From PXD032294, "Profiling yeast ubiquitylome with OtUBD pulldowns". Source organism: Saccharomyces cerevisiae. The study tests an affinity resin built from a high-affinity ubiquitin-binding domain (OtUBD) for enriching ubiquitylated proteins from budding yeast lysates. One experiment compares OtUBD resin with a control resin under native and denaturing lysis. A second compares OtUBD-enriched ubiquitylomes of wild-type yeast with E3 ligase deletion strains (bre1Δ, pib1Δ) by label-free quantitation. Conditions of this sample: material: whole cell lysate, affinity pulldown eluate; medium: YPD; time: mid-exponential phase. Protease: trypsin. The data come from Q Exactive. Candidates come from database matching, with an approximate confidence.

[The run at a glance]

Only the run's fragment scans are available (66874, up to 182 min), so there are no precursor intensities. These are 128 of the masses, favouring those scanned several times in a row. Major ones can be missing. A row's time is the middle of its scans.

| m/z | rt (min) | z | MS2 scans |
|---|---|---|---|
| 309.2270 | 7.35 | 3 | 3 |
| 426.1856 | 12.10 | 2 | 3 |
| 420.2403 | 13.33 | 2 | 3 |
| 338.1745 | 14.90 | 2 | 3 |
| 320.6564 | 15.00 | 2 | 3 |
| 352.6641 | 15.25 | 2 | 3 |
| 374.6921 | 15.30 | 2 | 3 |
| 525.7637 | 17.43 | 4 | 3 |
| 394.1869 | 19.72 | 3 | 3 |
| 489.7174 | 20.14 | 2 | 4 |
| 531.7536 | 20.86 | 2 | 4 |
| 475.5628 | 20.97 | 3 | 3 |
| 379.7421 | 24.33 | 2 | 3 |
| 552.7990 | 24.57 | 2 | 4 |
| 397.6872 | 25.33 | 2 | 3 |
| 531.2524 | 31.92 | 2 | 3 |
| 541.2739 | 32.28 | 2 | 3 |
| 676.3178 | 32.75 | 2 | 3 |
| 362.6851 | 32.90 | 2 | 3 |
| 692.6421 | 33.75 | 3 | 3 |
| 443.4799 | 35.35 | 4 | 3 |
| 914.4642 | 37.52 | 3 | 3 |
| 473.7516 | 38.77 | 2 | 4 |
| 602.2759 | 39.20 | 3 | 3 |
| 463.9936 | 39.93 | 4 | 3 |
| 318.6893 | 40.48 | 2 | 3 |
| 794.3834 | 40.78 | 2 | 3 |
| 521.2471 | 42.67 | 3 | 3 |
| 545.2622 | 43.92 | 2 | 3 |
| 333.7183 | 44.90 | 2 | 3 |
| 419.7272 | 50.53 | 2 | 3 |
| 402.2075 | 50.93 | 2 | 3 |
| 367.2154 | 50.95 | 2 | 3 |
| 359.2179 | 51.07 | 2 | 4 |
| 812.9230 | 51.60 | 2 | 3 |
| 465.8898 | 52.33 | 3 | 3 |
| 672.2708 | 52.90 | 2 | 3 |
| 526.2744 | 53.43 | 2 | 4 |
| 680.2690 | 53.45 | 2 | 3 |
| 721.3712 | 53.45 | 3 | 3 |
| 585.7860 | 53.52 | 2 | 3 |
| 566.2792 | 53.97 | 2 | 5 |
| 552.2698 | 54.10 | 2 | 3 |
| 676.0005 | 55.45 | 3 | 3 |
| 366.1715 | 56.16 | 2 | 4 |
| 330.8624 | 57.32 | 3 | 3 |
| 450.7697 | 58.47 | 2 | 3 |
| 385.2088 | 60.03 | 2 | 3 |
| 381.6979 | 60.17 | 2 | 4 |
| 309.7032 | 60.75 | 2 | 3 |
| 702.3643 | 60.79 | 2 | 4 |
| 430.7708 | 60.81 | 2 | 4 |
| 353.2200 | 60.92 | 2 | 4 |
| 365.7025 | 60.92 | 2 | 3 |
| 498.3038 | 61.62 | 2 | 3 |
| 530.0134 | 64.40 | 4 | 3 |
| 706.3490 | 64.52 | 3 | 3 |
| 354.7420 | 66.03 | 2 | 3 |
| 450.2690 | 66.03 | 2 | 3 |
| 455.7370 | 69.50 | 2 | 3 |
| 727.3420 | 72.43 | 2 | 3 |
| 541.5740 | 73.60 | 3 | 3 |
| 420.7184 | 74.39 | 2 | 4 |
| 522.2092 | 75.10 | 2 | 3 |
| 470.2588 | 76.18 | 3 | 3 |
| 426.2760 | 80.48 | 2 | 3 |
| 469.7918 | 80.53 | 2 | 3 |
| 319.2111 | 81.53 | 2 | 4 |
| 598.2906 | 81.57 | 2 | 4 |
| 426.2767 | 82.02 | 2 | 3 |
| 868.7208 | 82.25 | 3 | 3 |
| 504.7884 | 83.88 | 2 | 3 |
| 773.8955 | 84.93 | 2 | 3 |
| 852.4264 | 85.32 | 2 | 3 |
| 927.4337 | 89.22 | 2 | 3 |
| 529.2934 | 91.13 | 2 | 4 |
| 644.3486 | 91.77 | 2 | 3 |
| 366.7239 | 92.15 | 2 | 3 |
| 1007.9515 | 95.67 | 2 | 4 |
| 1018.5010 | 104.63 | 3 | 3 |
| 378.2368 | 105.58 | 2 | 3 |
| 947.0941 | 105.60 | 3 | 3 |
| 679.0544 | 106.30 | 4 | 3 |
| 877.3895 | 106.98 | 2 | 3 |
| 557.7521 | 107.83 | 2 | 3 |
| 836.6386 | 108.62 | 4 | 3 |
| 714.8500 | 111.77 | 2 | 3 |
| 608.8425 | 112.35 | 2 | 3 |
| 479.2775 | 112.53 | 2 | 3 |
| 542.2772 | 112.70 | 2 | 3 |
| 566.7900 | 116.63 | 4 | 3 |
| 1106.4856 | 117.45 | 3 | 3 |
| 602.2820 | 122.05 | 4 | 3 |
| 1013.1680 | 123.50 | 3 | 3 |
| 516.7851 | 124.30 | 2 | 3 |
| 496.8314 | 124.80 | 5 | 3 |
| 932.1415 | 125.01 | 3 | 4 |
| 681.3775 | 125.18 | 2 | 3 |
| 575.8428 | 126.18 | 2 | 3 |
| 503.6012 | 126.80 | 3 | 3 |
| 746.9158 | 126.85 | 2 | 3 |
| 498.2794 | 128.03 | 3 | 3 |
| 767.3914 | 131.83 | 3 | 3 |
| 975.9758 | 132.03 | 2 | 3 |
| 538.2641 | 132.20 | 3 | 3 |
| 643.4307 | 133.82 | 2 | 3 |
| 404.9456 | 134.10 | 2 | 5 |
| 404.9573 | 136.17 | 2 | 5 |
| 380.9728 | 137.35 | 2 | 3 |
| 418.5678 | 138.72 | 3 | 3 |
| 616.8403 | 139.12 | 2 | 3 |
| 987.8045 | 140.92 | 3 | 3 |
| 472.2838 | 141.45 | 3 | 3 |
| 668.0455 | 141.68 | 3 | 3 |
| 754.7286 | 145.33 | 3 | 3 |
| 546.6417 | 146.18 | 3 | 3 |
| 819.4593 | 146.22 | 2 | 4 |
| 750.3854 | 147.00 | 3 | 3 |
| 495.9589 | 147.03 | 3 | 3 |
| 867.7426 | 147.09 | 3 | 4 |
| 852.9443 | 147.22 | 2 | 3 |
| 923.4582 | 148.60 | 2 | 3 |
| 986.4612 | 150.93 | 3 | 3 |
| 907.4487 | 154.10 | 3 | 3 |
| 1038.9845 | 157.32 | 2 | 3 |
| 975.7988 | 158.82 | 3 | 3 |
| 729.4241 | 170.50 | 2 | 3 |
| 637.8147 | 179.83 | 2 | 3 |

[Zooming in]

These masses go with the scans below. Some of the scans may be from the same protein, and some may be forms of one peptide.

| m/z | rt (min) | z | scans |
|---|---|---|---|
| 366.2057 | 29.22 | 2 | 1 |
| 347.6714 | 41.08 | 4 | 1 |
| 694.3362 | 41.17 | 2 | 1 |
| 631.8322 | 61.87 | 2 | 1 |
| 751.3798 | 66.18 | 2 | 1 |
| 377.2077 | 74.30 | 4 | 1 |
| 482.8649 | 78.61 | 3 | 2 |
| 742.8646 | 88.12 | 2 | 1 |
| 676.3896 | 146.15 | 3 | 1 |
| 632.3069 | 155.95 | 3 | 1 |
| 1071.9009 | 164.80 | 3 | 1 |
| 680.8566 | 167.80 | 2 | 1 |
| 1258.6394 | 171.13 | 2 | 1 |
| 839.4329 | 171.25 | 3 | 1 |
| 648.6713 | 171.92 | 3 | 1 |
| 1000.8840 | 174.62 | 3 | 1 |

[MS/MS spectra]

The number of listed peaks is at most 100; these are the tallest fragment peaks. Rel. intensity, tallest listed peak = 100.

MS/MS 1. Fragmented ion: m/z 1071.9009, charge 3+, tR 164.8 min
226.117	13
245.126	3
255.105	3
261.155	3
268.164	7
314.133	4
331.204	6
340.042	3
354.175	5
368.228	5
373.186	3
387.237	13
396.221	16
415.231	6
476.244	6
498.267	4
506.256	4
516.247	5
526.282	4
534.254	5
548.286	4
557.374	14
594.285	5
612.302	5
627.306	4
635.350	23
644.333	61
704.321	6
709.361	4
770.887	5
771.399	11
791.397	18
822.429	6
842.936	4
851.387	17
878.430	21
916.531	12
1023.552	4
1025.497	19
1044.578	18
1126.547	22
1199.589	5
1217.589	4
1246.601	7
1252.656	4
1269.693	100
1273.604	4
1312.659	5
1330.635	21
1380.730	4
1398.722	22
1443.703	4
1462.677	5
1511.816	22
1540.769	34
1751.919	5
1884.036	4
Matched peaks:
- y3+, 331.20
- y5+, 557.37
- y8+, 916.53
- y10+, 1044.58
- y12+, 1269.69
- y12++, 635.35
- y13+, 1398.72
- y14+, 1511.82
- b5+, 534.25
- b12+, 1217.59
- y12-NH3+, 1252.66
- y13-H2O+, 1380.73
- y17-NH3+, 1751.92
- b5-H2O+, 516.25
- b12-H2O+, 1199.59
- b13-H2O+, 1312.66
- internal-PQGA, 354.18
- internal-GAML, 373.19
- internal-PSIEV, 526.28
Proposed sequence: ISVSM(ox)PSIEVGTIGGGTVLEPQGAMLDLLGVR picked at isotope +1 - high
From: 3-hydroxy-3-methylglutaryl-coenzyme A reductase 1 (HMG1, P12683) (or a close relative)

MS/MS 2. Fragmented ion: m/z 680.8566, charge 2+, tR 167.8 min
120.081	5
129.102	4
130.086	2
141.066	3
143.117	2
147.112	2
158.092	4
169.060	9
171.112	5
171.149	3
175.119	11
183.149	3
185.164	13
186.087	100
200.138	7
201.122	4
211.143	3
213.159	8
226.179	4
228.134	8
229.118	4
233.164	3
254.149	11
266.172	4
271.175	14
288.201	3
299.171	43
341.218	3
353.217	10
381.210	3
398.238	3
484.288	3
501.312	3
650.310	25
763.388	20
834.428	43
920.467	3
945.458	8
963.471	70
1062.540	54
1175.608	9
Matched peaks:
- y1+, 175.12
- y2+, 288.20
- y4+, 501.31
- y5+, 650.31
- y6+, 763.39
- y7+, 834.43
- y8+, 963.47
- y9+, 1062.54
- b2+, 186.09
- b3+, 299.17
- b4+, 398.24
- y4-NH3+, 484.29
- y8-H2O+, 945.46
- b2-NH3+, 169.06
- b4-NH3+, 381.21
- a2+, 158.09
- a3+, 271.18
- internal-IV-CO, 185.16
- internal-NI-CO, 200.14
- internal-VE-CO, 201.12
- internal-IV, 213.16
- internal-NI, 228.13
- internal-VE, 229.12
Proposed sequence: ANIVEALC(mmts)NVIR - very high
From: E3 ubiquitin-protein ligase TOM1 (TOM1, Q03280)

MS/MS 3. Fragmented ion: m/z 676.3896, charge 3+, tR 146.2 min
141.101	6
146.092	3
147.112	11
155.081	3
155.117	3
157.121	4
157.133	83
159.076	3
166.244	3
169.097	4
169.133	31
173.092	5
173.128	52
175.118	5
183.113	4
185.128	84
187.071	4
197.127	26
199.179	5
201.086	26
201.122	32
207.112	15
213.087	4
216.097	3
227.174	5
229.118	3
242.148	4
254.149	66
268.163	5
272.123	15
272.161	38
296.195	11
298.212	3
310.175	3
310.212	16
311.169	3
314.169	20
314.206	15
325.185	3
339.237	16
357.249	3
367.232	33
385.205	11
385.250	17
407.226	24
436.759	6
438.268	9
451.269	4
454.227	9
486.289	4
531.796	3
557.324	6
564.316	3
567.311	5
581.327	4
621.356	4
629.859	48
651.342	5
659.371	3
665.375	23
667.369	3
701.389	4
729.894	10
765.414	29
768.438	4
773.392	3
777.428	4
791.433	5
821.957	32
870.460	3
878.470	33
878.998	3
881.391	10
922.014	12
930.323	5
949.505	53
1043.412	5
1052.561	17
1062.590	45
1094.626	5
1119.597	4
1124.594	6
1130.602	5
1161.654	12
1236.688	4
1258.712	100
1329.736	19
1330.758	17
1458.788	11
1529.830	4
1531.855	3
Matched peaks:
- y1+, 147.11
- y2+, 310.18
- y3+, 407.23
- y6+, 791.43
- y7+, 878.47
- y8+, 949.51
- y9+, 1062.59
- y9++, 531.80
- y10+, 1161.65
- y10++, 581.33
- y11+, 1258.71
- y11++, 629.86
- y12+, 1329.74
- y12++, 665.38
- y13+, 1458.79
- y13++, 729.89
- y14+, 1529.83
- y14++, 765.41
- y15++, 821.96
- y17++, 922.01
- b2+, 185.13
- b3+, 272.16
- b3-H2O+, 254.15
- b4-H2O+, 367.23
- a2+, 157.13
- internal-AP-CO, 141.10
- internal-AS, 159.08
- internal-AP, 169.10
- internal-PV-CO, 169.13
- internal-AE-CO, 173.09
- internal-LS-CO, 173.13
- internal-LS-H2O, 183.11
- internal-PV, 197.13
- internal-IL-CO, 199.18
- internal-AE, 201.09
- internal-LS, 201.12
- internal-IL, 227.17
- internal-APV, 268.16
- internal-AEA, 272.12
- internal-LSI-H2O, 296.20
- internal-ILA, 298.21
- internal-PVL, 310.21
- internal-LAE, 314.17
- internal-LSI, 314.21
- internal-LAEA, 385.21
Proposed sequence: ALSILAEAPVLASDRLPYK - very high
From: 3-hydroxy-3-methylglutaryl-coenzyme A reductase 1 (HMG1, P12683)

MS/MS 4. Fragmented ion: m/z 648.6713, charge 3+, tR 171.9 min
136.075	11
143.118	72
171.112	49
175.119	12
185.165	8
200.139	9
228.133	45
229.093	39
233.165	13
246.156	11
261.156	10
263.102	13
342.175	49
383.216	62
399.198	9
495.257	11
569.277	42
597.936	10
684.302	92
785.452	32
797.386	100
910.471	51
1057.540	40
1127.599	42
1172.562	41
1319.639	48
Matched peaks:
- y1+, 175.12
- y2+, 246.16
- y3+, 383.22
- y5+, 569.28
- y6+, 684.30
- y7+, 797.39
- y7++, 399.20
- y8+, 910.47
- y9+, 1057.54
- y10+, 1172.56
- y11+, 1319.64
- b2+, 171.11
- b5-NH3+, 495.26
- a2+, 143.12
- internal-IN-CO, 200.14
- internal-IN, 228.13
- internal-NN, 229.09
- internal-FD, 263.10
- internal-INN, 342.18
Proposed sequence: GLINNLFDFLLDADHAR - very high
From: E3 ubiquitin-protein ligase TOM1 (TOM1, Q03280)

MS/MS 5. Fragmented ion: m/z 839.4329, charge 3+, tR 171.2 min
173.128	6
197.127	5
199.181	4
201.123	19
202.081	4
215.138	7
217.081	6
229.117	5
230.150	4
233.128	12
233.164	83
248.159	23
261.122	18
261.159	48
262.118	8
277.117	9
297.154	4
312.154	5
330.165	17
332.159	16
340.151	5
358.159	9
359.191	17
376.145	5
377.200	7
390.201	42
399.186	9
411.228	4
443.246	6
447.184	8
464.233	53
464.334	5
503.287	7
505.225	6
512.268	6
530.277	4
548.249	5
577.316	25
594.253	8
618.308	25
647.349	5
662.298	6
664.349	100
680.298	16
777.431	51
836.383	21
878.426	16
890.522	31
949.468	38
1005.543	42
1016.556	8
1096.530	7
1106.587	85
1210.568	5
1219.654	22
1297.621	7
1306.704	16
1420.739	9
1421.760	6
Matched peaks:
- y2+, 248.16
- y3+, 377.20
- y4+, 464.23
- y5+, 577.32
- y6+, 664.35
- y7+, 777.43
- y8+, 890.52
- y9+, 1005.54
- y10+, 1106.59
- y12+, 1306.70
- y13+, 1420.74
- b2+, 261.16
- b3+, 390.20
- b4+, 503.29
- b5+, 618.31
- b7+, 878.43
- b8+, 949.47
- b9+, 1096.53
- b10+, 1210.57
- y2-H2O+, 230.15
- y3-H2O+, 359.19
- a2+, 233.16
- internal-SL-CO, 173.13
- internal-LT-H2O, 197.13
- internal-SL, 201.12
- internal-NS, 202.08
- internal-LT, 215.14
- internal-TD, 217.08
- internal-LD, 229.12
- internal-PY-CO, 233.13
- internal-PY, 261.12
- internal-FN, 262.12
- internal-FE, 277.12
- internal-LTD-H2O, 312.15
- internal-LTD, 330.17
- internal-PYA, 332.16
- internal-ELD-H2O, 340.15
- internal-ELD, 358.16
- internal-LTDL, 443.25
- internal-DPYA, 447.18
- internal-FELD, 505.23
- internal-PYAFNS, 680.30
Proposed sequence: LFELDPYAFNSLTDLISLSETK - very high
From: E3 ubiquitin-protein ligase TOM1 (TOM1, Q03280)

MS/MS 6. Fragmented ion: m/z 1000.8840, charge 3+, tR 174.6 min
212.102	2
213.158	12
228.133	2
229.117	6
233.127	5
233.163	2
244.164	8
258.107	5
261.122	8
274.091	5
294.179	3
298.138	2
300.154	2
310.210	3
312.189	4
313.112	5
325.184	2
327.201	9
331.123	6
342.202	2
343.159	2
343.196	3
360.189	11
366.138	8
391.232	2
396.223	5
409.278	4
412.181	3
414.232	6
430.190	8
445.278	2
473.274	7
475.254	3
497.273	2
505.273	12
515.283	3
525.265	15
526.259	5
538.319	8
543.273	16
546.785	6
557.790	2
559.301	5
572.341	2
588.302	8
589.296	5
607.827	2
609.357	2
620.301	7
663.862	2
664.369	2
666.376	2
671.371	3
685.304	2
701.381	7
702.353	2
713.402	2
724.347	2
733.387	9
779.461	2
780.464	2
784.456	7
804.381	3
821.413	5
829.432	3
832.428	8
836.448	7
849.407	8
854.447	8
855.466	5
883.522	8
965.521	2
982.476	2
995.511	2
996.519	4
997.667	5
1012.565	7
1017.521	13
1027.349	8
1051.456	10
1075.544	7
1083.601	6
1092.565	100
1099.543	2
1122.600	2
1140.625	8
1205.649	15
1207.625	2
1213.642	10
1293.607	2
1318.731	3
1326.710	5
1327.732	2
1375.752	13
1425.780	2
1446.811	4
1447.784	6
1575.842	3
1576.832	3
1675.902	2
Matched peaks:
- y2+, 244.16
- y3+, 391.23
- y4+, 505.27
- y5+, 620.30
- y6+, 733.39
- y8+, 995.51
- y9+, 1092.57
- y9++, 546.79
- y10+, 1205.65
- y11+, 1318.73
- y12+, 1375.75
- y14+, 1575.84
- b2+, 213.16
- b3+, 327.20
- b4+, 414.23
- b5+, 543.27
- b8+, 854.45
- b9+, 1017.52
- b11+, 1213.64
- b12+, 1326.71
- b13+, 1425.78
- y9-NH3+, 1075.54
- y15-NH3++, 829.43
- b4-H2O+, 396.22
- b5-H2O+, 525.27
- b7-NH3+, 724.35
- b8-H2O+, 836.45
- internal-IN, 228.13
- internal-VE, 229.12
- internal-YP-CO, 233.13
- internal-EAG, 258.11
- internal-YP, 261.12
- internal-PTI-H2O, 294.18
- internal-VEA, 300.15
- internal-PVL, 310.21
- internal-PTI, 312.19
- internal-NSE-H2O, 313.11
- internal-NSE, 331.12
- internal-LVE, 342.20
- internal-IDN, 343.16
- internal-YPV, 360.19
- internal-PVLV, 409.28
- internal-IYPV, 473.27
- internal-PTIY, 475.25
- internal-PVLVE, 538.32
- internal-PYVID, 588.30
- internal-PVLVEA, 609.36
- internal-PTIYPV, 671.37
- y14+ iso1, 1576.83
Proposed sequence: VINSEPTIYPVLVEAGLIPYVIDNFPK - very high
From: E3 ubiquitin-protein ligase TOM1 (TOM1, Q03280)

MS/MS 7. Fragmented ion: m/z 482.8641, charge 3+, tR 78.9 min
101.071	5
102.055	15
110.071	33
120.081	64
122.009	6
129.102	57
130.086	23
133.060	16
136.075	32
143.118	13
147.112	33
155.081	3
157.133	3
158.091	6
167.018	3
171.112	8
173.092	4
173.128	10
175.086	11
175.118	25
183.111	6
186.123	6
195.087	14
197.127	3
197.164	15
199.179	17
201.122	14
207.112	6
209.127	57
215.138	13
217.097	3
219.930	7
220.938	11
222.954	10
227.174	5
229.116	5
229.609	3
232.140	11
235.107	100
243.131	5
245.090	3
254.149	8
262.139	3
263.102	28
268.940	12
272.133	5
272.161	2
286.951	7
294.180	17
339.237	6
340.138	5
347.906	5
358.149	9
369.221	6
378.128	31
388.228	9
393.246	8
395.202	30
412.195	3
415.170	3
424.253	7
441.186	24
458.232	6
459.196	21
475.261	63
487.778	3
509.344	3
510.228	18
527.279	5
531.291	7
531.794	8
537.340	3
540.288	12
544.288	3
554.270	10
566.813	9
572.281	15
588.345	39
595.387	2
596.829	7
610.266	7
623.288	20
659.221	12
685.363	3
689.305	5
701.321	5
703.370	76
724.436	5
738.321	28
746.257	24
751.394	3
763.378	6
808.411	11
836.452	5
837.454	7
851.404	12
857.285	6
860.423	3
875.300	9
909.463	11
Matched peaks:
- y1+, 175.12
- y2+, 232.14
- y3+, 395.20
- y4+, 510.23
- y5+, 659.22
- y6+, 746.26
- y7+, 875.30
- b2+, 195.09
- b3+, 358.15
- b4+, 459.20
- b5+, 572.28
- b6+, 701.32
- y1-NH3+, 158.09
- y7-H2O+, 857.29
- b3-H2O+, 340.14
- b4-H2O+, 441.19
- b5-H2O+, 554.27
- a5+, 544.29
- E immonium, 102.06
- H immonium, 110.07
- Y immonium, 136.08
Proposed sequence: HGYTIESC(mmts)DYGR - very high
From: Uncharacterized protein YDL144C (YDL144C, Q07589)
Probably mixed in: DFDISVNR/2 at m/z 483.24, with b2+ 263.10, b3+ 378.13, y3+ 388.23, y4+ 475.26, y5+ 588.35, y6+ 703.37

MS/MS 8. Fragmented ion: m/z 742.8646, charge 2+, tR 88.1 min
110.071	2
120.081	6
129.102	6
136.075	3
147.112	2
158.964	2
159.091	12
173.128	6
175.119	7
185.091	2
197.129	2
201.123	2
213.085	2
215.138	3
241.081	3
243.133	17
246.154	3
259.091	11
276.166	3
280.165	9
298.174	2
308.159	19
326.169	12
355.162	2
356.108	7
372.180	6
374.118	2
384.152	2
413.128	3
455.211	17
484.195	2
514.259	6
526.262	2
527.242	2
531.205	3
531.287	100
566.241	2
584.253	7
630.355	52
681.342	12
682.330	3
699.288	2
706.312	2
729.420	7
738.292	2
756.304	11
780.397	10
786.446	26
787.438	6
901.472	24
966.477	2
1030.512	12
Matched peaks:
- y1+, 175.12
- y2+, 246.15
- y5+, 531.29
- y6+, 630.36
- y7+, 729.42
- y8+, 786.45
- y9+, 901.47
- y10+, 1030.51
- b2+, 213.09
- b3+, 326.17
- b4+, 455.21
- b5+, 584.25
- b6+, 699.29
- b7+, 756.30
- y5-NH3+, 514.26
- b3-H2O+, 308.16
- b5-H2O+, 566.24
- b7-H2O+, 738.29
- a2+, 185.09
- a3+, 298.17
- internal-VP, 197.13
- internal-TL, 215.14
- internal-EE-H2O, 241.08
- internal-LE, 243.13
- internal-EE, 259.09
- internal-EED-H2O, 356.11
- internal-EED, 374.12
Proposed sequence: (pyro)-QTLEEDGVVPSTAR - very high
From: 3-hydroxy-3-methylglutaryl-coenzyme A reductase 1 (HMG1, P12683)

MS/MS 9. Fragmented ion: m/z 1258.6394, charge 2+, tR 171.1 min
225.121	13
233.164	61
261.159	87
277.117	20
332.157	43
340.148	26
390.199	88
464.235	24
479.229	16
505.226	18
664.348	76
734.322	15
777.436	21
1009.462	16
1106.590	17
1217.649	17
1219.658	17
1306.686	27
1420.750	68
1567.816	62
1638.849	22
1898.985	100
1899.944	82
The same neutral mass as scan 5, at another charge and at about the same time. Shared peaks include scan 5's b2+, b3+, y4+, y6+, y7+, y10+, y12+ and y13+.
Matched peaks:
- y4+, 464.24
- y6+, 664.35
- y7+, 777.44
- y10+, 1106.59
- y11+, 1219.66
- y12+, 1306.69
- y13+, 1420.75
- y14+, 1567.82
- y15+, 1638.85
- y17+, 1898.99
- b2+, 261.16
- b3+, 390.20
- a2+, 233.16
- internal-FE, 277.12
- internal-PYA, 332.16
- internal-PYAF, 479.23
- internal-FELD, 505.23
Proposed sequence: LFELDPYAFNSLTDLISLSETK - very high
From: E3 ubiquitin-protein ligase TOM1 (TOM1, Q03280)

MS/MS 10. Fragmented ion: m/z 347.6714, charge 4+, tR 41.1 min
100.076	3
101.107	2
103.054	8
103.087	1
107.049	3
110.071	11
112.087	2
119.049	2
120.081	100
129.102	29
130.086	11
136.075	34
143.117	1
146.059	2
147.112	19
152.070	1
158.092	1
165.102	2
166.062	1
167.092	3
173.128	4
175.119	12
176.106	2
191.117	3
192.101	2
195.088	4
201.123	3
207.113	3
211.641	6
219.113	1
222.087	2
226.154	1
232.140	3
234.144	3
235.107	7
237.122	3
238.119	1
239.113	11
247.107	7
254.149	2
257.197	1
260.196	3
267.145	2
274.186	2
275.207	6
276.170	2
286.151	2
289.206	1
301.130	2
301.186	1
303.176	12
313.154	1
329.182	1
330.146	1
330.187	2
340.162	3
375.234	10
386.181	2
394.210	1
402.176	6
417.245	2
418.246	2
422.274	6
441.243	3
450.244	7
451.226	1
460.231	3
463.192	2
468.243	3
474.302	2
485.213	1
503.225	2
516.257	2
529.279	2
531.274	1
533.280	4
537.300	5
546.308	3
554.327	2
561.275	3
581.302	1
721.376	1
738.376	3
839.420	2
Matched peaks:
- y1+, 147.11
- y2+, 275.21
- y3+, 422.27
- y3++, 211.64
- y4+, 537.30
- y6+, 738.38
- y7+, 839.42
- b3+, 386.18
- y1-H2O+, 129.10
- y1-NH3+, 130.09
- y2-H2O+, 257.20
- y9-H2O++, 561.28
- internal-TH, 239.11
- internal-FK, 276.17
- internal-HY, 301.13
- internal-THY, 402.18
- internal-THYT, 503.23
- K immonium, 101.11
- H immonium, 110.07
- F immonium, 120.08
- Y immonium, 136.08
Proposed sequence: FTHYTSNDFKK - very high
From: E3 ubiquitin-protein ligase TOM1 (TOM1, Q03280)

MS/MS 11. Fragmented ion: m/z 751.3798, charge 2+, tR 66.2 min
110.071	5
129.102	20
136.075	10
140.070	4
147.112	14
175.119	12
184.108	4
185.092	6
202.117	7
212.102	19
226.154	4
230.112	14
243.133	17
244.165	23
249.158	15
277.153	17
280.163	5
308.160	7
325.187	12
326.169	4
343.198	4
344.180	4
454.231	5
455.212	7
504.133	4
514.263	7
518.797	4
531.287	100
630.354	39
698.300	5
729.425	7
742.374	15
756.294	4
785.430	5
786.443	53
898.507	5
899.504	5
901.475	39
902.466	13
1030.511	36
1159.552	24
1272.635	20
Relative to scan 8, this peptide measures about 17.03 Da heavier. The peaks in common include that scan's y1+, y5+, y6+, y7+, y8+, y9+ and y10+. Moved by the same mass: that scan's b2+ to 230.11, b3+ to 343.20.
Matched peaks:
- y1+, 175.12
- y5+, 531.29
- y6+, 630.35
- y7+, 729.43
- y8+, 786.44
- y9+, 901.48
- y10+, 1030.51
- y11+, 1159.55
- y12+, 1272.64
- b2+, 230.11
- b3+, 343.20
- y5-NH3+, 514.26
- b2-H2O+, 212.10
- b3-H2O+, 325.19
- b3-NH3+, 326.17
- b4-H2O+, 454.23
- b4-NH3+, 455.21
- b6-H2O+, 698.30
- b7-NH3+, 756.29
- a2+, 202.12
- parent-H2O++, 742.37
- internal-PS, 185.09
- internal-LE, 243.13
- internal-TLE, 344.18
Proposed sequence: QTLEEDGVVPSTAR - very high
From: 3-hydroxy-3-methylglutaryl-coenzyme A reductase 1 (HMG1, P12683)

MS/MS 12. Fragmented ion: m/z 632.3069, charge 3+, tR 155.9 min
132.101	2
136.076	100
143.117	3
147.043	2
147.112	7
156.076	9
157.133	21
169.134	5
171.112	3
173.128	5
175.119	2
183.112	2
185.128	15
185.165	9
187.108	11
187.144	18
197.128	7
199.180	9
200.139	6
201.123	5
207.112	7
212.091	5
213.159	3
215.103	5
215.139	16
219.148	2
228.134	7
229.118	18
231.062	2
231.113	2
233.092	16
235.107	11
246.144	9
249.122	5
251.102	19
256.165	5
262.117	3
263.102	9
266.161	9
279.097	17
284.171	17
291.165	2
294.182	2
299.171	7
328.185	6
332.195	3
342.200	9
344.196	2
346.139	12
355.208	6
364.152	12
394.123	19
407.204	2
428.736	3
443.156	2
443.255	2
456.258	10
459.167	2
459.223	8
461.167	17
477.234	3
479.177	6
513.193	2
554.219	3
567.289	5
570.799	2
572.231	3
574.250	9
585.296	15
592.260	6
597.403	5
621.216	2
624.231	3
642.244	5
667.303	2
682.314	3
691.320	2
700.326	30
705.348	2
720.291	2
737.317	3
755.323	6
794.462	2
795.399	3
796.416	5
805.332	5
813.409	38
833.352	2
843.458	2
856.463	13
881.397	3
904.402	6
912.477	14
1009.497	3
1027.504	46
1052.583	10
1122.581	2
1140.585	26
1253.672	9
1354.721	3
Matched peaks:
- y1+, 147.11
- y2+, 284.17
- y3+, 355.21
- y4+, 456.26
- y5+, 585.30
- y6+, 700.33
- y7+, 813.41
- y7++, 407.20
- y8+, 912.48
- y9+, 1027.50
- y10+, 1140.59
- y10++, 570.80
- y11+, 1253.67
- y12+, 1354.72
- b2+, 279.10
- b3+, 394.12
- b5+, 642.24
- b6+, 755.32
- y2-H2O+, 266.16
- y5-H2O+, 567.29
- y6-H2O+, 682.31
- y7-H2O+, 795.40
- y9-H2O+, 1009.50
- y10-H2O+, 1122.58
- b5-H2O+, 624.23
- b6-H2O+, 737.32
- a2+, 251.10
- internal-VL-CO, 185.17
- internal-DV-CO, 187.11
- internal-TL-CO, 187.14
- internal-TL-H2O, 197.13
- internal-ID-CO, 201.12
- internal-VL, 213.16
- internal-DV, 215.10
- internal-TL, 215.14
- internal-ID, 229.12
- internal-DD, 231.06
- internal-FT-H2O, 231.11
- internal-DF-CO, 235.11
- internal-FT, 249.12
- internal-DF, 263.10
- internal-IDV, 328.19
- internal-LID, 342.20
- internal-DFT-H2O, 346.14
- internal-DFT, 364.15
- internal-DFTL, 477.23
- internal-DDFT, 479.18
- Y immonium, 136.08
Proposed sequence: YDDFTLIDVLDETAHK - very high
From: Cytosolic iron-sulfur protein assembly protein 1 (CIA1, Q05583)

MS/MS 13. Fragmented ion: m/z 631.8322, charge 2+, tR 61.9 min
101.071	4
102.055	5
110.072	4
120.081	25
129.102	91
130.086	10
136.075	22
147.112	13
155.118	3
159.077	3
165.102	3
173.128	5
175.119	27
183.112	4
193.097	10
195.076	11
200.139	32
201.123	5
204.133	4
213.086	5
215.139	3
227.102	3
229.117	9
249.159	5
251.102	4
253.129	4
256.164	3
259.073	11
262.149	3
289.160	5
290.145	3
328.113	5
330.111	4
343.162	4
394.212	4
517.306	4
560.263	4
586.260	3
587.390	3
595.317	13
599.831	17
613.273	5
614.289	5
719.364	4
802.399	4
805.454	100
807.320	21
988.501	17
Matched peaks:
- y1+, 175.12
- y2+, 262.15
- y5+, 595.32
- y7+, 805.45
- b2+, 259.07
- b3+, 330.11
- y5-H2O++, 289.16
- b2-CH4SO+, 195.08
- parent-CH4SO++, 599.83
- Q immonium, 101.07
- Y immonium, 136.08
Proposed sequence: (pyro)-QM(ox)AKPIAYVSR - very high
From: 3-hydroxy-3-methylglutaryl-coenzyme A reductase 1 (HMG1, P12683)

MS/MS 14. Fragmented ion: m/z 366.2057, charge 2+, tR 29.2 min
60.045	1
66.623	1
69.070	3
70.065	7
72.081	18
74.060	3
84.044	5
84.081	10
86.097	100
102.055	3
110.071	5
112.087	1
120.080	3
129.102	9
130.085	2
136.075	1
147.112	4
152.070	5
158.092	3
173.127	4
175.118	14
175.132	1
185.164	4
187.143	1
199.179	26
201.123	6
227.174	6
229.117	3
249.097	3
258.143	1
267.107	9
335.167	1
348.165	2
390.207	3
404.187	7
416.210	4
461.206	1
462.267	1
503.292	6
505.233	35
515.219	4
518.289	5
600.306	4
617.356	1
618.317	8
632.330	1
Matched peaks:
- y1+, 175.12
- y4+, 404.19
- y5+, 505.23
- y6+, 618.32
- b2+, 227.17
- y1-NH3+, 158.09
- y6-H2O+, 600.31
- a2+, 199.18
- T immonium, 74.06
- L/I immonium, 86.10
- R-NH3 immonium, 112.09
Proposed sequence: ILTGGDR - high
From: E3 ubiquitin-protein ligase TOM1 (TOM1, Q03280)

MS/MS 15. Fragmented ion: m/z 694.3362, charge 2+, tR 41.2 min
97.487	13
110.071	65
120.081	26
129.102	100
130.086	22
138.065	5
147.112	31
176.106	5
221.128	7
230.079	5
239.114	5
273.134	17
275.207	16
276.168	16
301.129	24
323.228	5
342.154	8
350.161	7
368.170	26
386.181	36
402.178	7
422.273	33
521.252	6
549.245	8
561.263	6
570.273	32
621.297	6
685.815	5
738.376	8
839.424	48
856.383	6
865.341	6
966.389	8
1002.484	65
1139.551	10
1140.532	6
Same neutral mass as scan 10, at another charge and at about the same time. Recurring here: scan 10's b3+, y1+, y2+, y3+, y6+ and y7+.
Matched peaks:
- y1+, 147.11
- y2+, 275.21
- y3+, 422.27
- y6+, 738.38
- y7+, 839.42
- y8+, 1002.48
- y9+, 1139.55
- y9++, 570.27
- b3+, 386.18
- b4+, 549.25
- b8+, 966.39
- y1-H2O+, 129.10
- y1-NH3+, 130.09
- b3-H2O+, 368.17
- a2+, 221.13
- a4+, 521.25
- parent-NH3++, 685.82
- internal-ND, 230.08
- internal-TH, 239.11
- internal-HY-CO, 273.13
- internal-FK, 276.17
- internal-HY, 301.13
- internal-THY, 402.18
- H immonium, 110.07
- F immonium, 120.08
Proposed sequence: FTHYTSNDFKK - very high
From: E3 ubiquitin-protein ligase TOM1 (TOM1, Q03280)

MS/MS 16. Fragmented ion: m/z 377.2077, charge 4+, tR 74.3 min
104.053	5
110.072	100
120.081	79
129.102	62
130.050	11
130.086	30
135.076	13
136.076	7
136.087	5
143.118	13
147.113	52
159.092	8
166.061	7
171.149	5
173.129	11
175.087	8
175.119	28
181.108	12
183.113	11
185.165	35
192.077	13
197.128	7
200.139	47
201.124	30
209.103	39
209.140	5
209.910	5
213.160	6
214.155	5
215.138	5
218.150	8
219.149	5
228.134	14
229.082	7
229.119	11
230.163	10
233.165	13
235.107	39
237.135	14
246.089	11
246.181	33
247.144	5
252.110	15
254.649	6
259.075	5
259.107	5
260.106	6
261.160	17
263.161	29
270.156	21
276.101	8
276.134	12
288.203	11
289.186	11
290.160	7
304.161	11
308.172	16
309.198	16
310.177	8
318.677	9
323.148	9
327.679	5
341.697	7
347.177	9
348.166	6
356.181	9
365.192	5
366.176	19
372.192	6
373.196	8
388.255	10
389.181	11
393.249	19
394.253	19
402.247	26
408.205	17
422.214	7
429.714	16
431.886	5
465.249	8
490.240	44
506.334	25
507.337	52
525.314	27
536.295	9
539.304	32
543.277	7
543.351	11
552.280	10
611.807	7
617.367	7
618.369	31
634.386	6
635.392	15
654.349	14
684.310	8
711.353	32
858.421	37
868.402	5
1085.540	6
Matched peaks:
- y1+, 175.12
- y2+, 288.20
- y3+, 402.25
- y4+, 539.30
- y4++, 270.16
- y6+, 711.35
- y6++, 356.18
- y7+, 858.42
- y7++, 429.71
- y9+, 1085.54
- y9++, 543.28
- y10++, 611.81
- y10+++, 408.21
- y11+++, 431.89
- b2+, 213.16
- y6-H2O++, 347.18
- a2+, 185.17
- internal-VAH, 308.17
- internal-AHN, 323.15
- internal-HNI, 365.19
- internal-VAHN, 422.21
- H immonium, 110.07
- F immonium, 120.08
Proposed sequence: IVAHNIFGDHNLR - high
From: E3 ubiquitin-protein ligase TOM1 (TOM1, Q03280)

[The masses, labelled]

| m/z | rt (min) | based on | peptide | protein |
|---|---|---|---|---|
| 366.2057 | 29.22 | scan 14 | ILTGGDR | TOM1 |
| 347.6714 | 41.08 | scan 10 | FTHYTSNDFKK | TOM1 |
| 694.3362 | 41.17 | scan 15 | FTHYTSNDFKK | TOM1 |
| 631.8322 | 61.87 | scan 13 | (pyro)-QM(ox)AKPIAYVSR | HMG1 |
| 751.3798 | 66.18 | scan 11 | QTLEEDGVVPSTAR | HMG1 |
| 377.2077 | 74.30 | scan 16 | IVAHNIFGDHNLR | TOM1 |
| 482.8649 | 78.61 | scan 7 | HGYTIESC(mmts)DYGR | YDL144C |
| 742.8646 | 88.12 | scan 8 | (pyro)-QTLEEDGVVPSTAR | HMG1 |
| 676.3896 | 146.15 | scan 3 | ALSILAEAPVLASDRLPYK | HMG1 |
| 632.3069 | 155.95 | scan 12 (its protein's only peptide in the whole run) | YDDFTLIDVLDETAHK | CIA1 (rests on one peptide) |
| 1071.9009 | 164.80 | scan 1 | ISVSM(ox)PSIEVGTIGGGTVLEPQGAMLDLLGVR picked at isotope +1 | HMG1 (or a close relative) |
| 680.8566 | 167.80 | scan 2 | ANIVEALC(mmts)NVIR | TOM1 |
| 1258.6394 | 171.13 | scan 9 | LFELDPYAFNSLTDLISLSETK | TOM1 |
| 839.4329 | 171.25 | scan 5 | LFELDPYAFNSLTDLISLSETK | TOM1 |
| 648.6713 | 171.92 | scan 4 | GLINNLFDFLLDADHAR | TOM1 |
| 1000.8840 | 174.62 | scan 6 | VINSEPTIYPVLVEAGLIPYVIDNFPK | TOM1 |

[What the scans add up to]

- Scans 1, 3, 8, 11 and 13: 4 peptides of 3-hydroxy-3-methylglutaryl-coenzyme A reductase 1 (HMG1, P12683). These scans cover residues 10-20, 372-385, 652-670 and 947-978 of its 1054 residues. 1 of the peptides could also come from a close relative.
- Scans 2, 4, 5, 6, 9, 10, 14, 15 and 16: 7 peptides of E3 ubiquitin-protein ligase TOM1 (TOM1, Q03280). These scans cover residues 156-168, 211-221, 318-339, 568-594, 627-650 and 670-681 of its 3268 residues.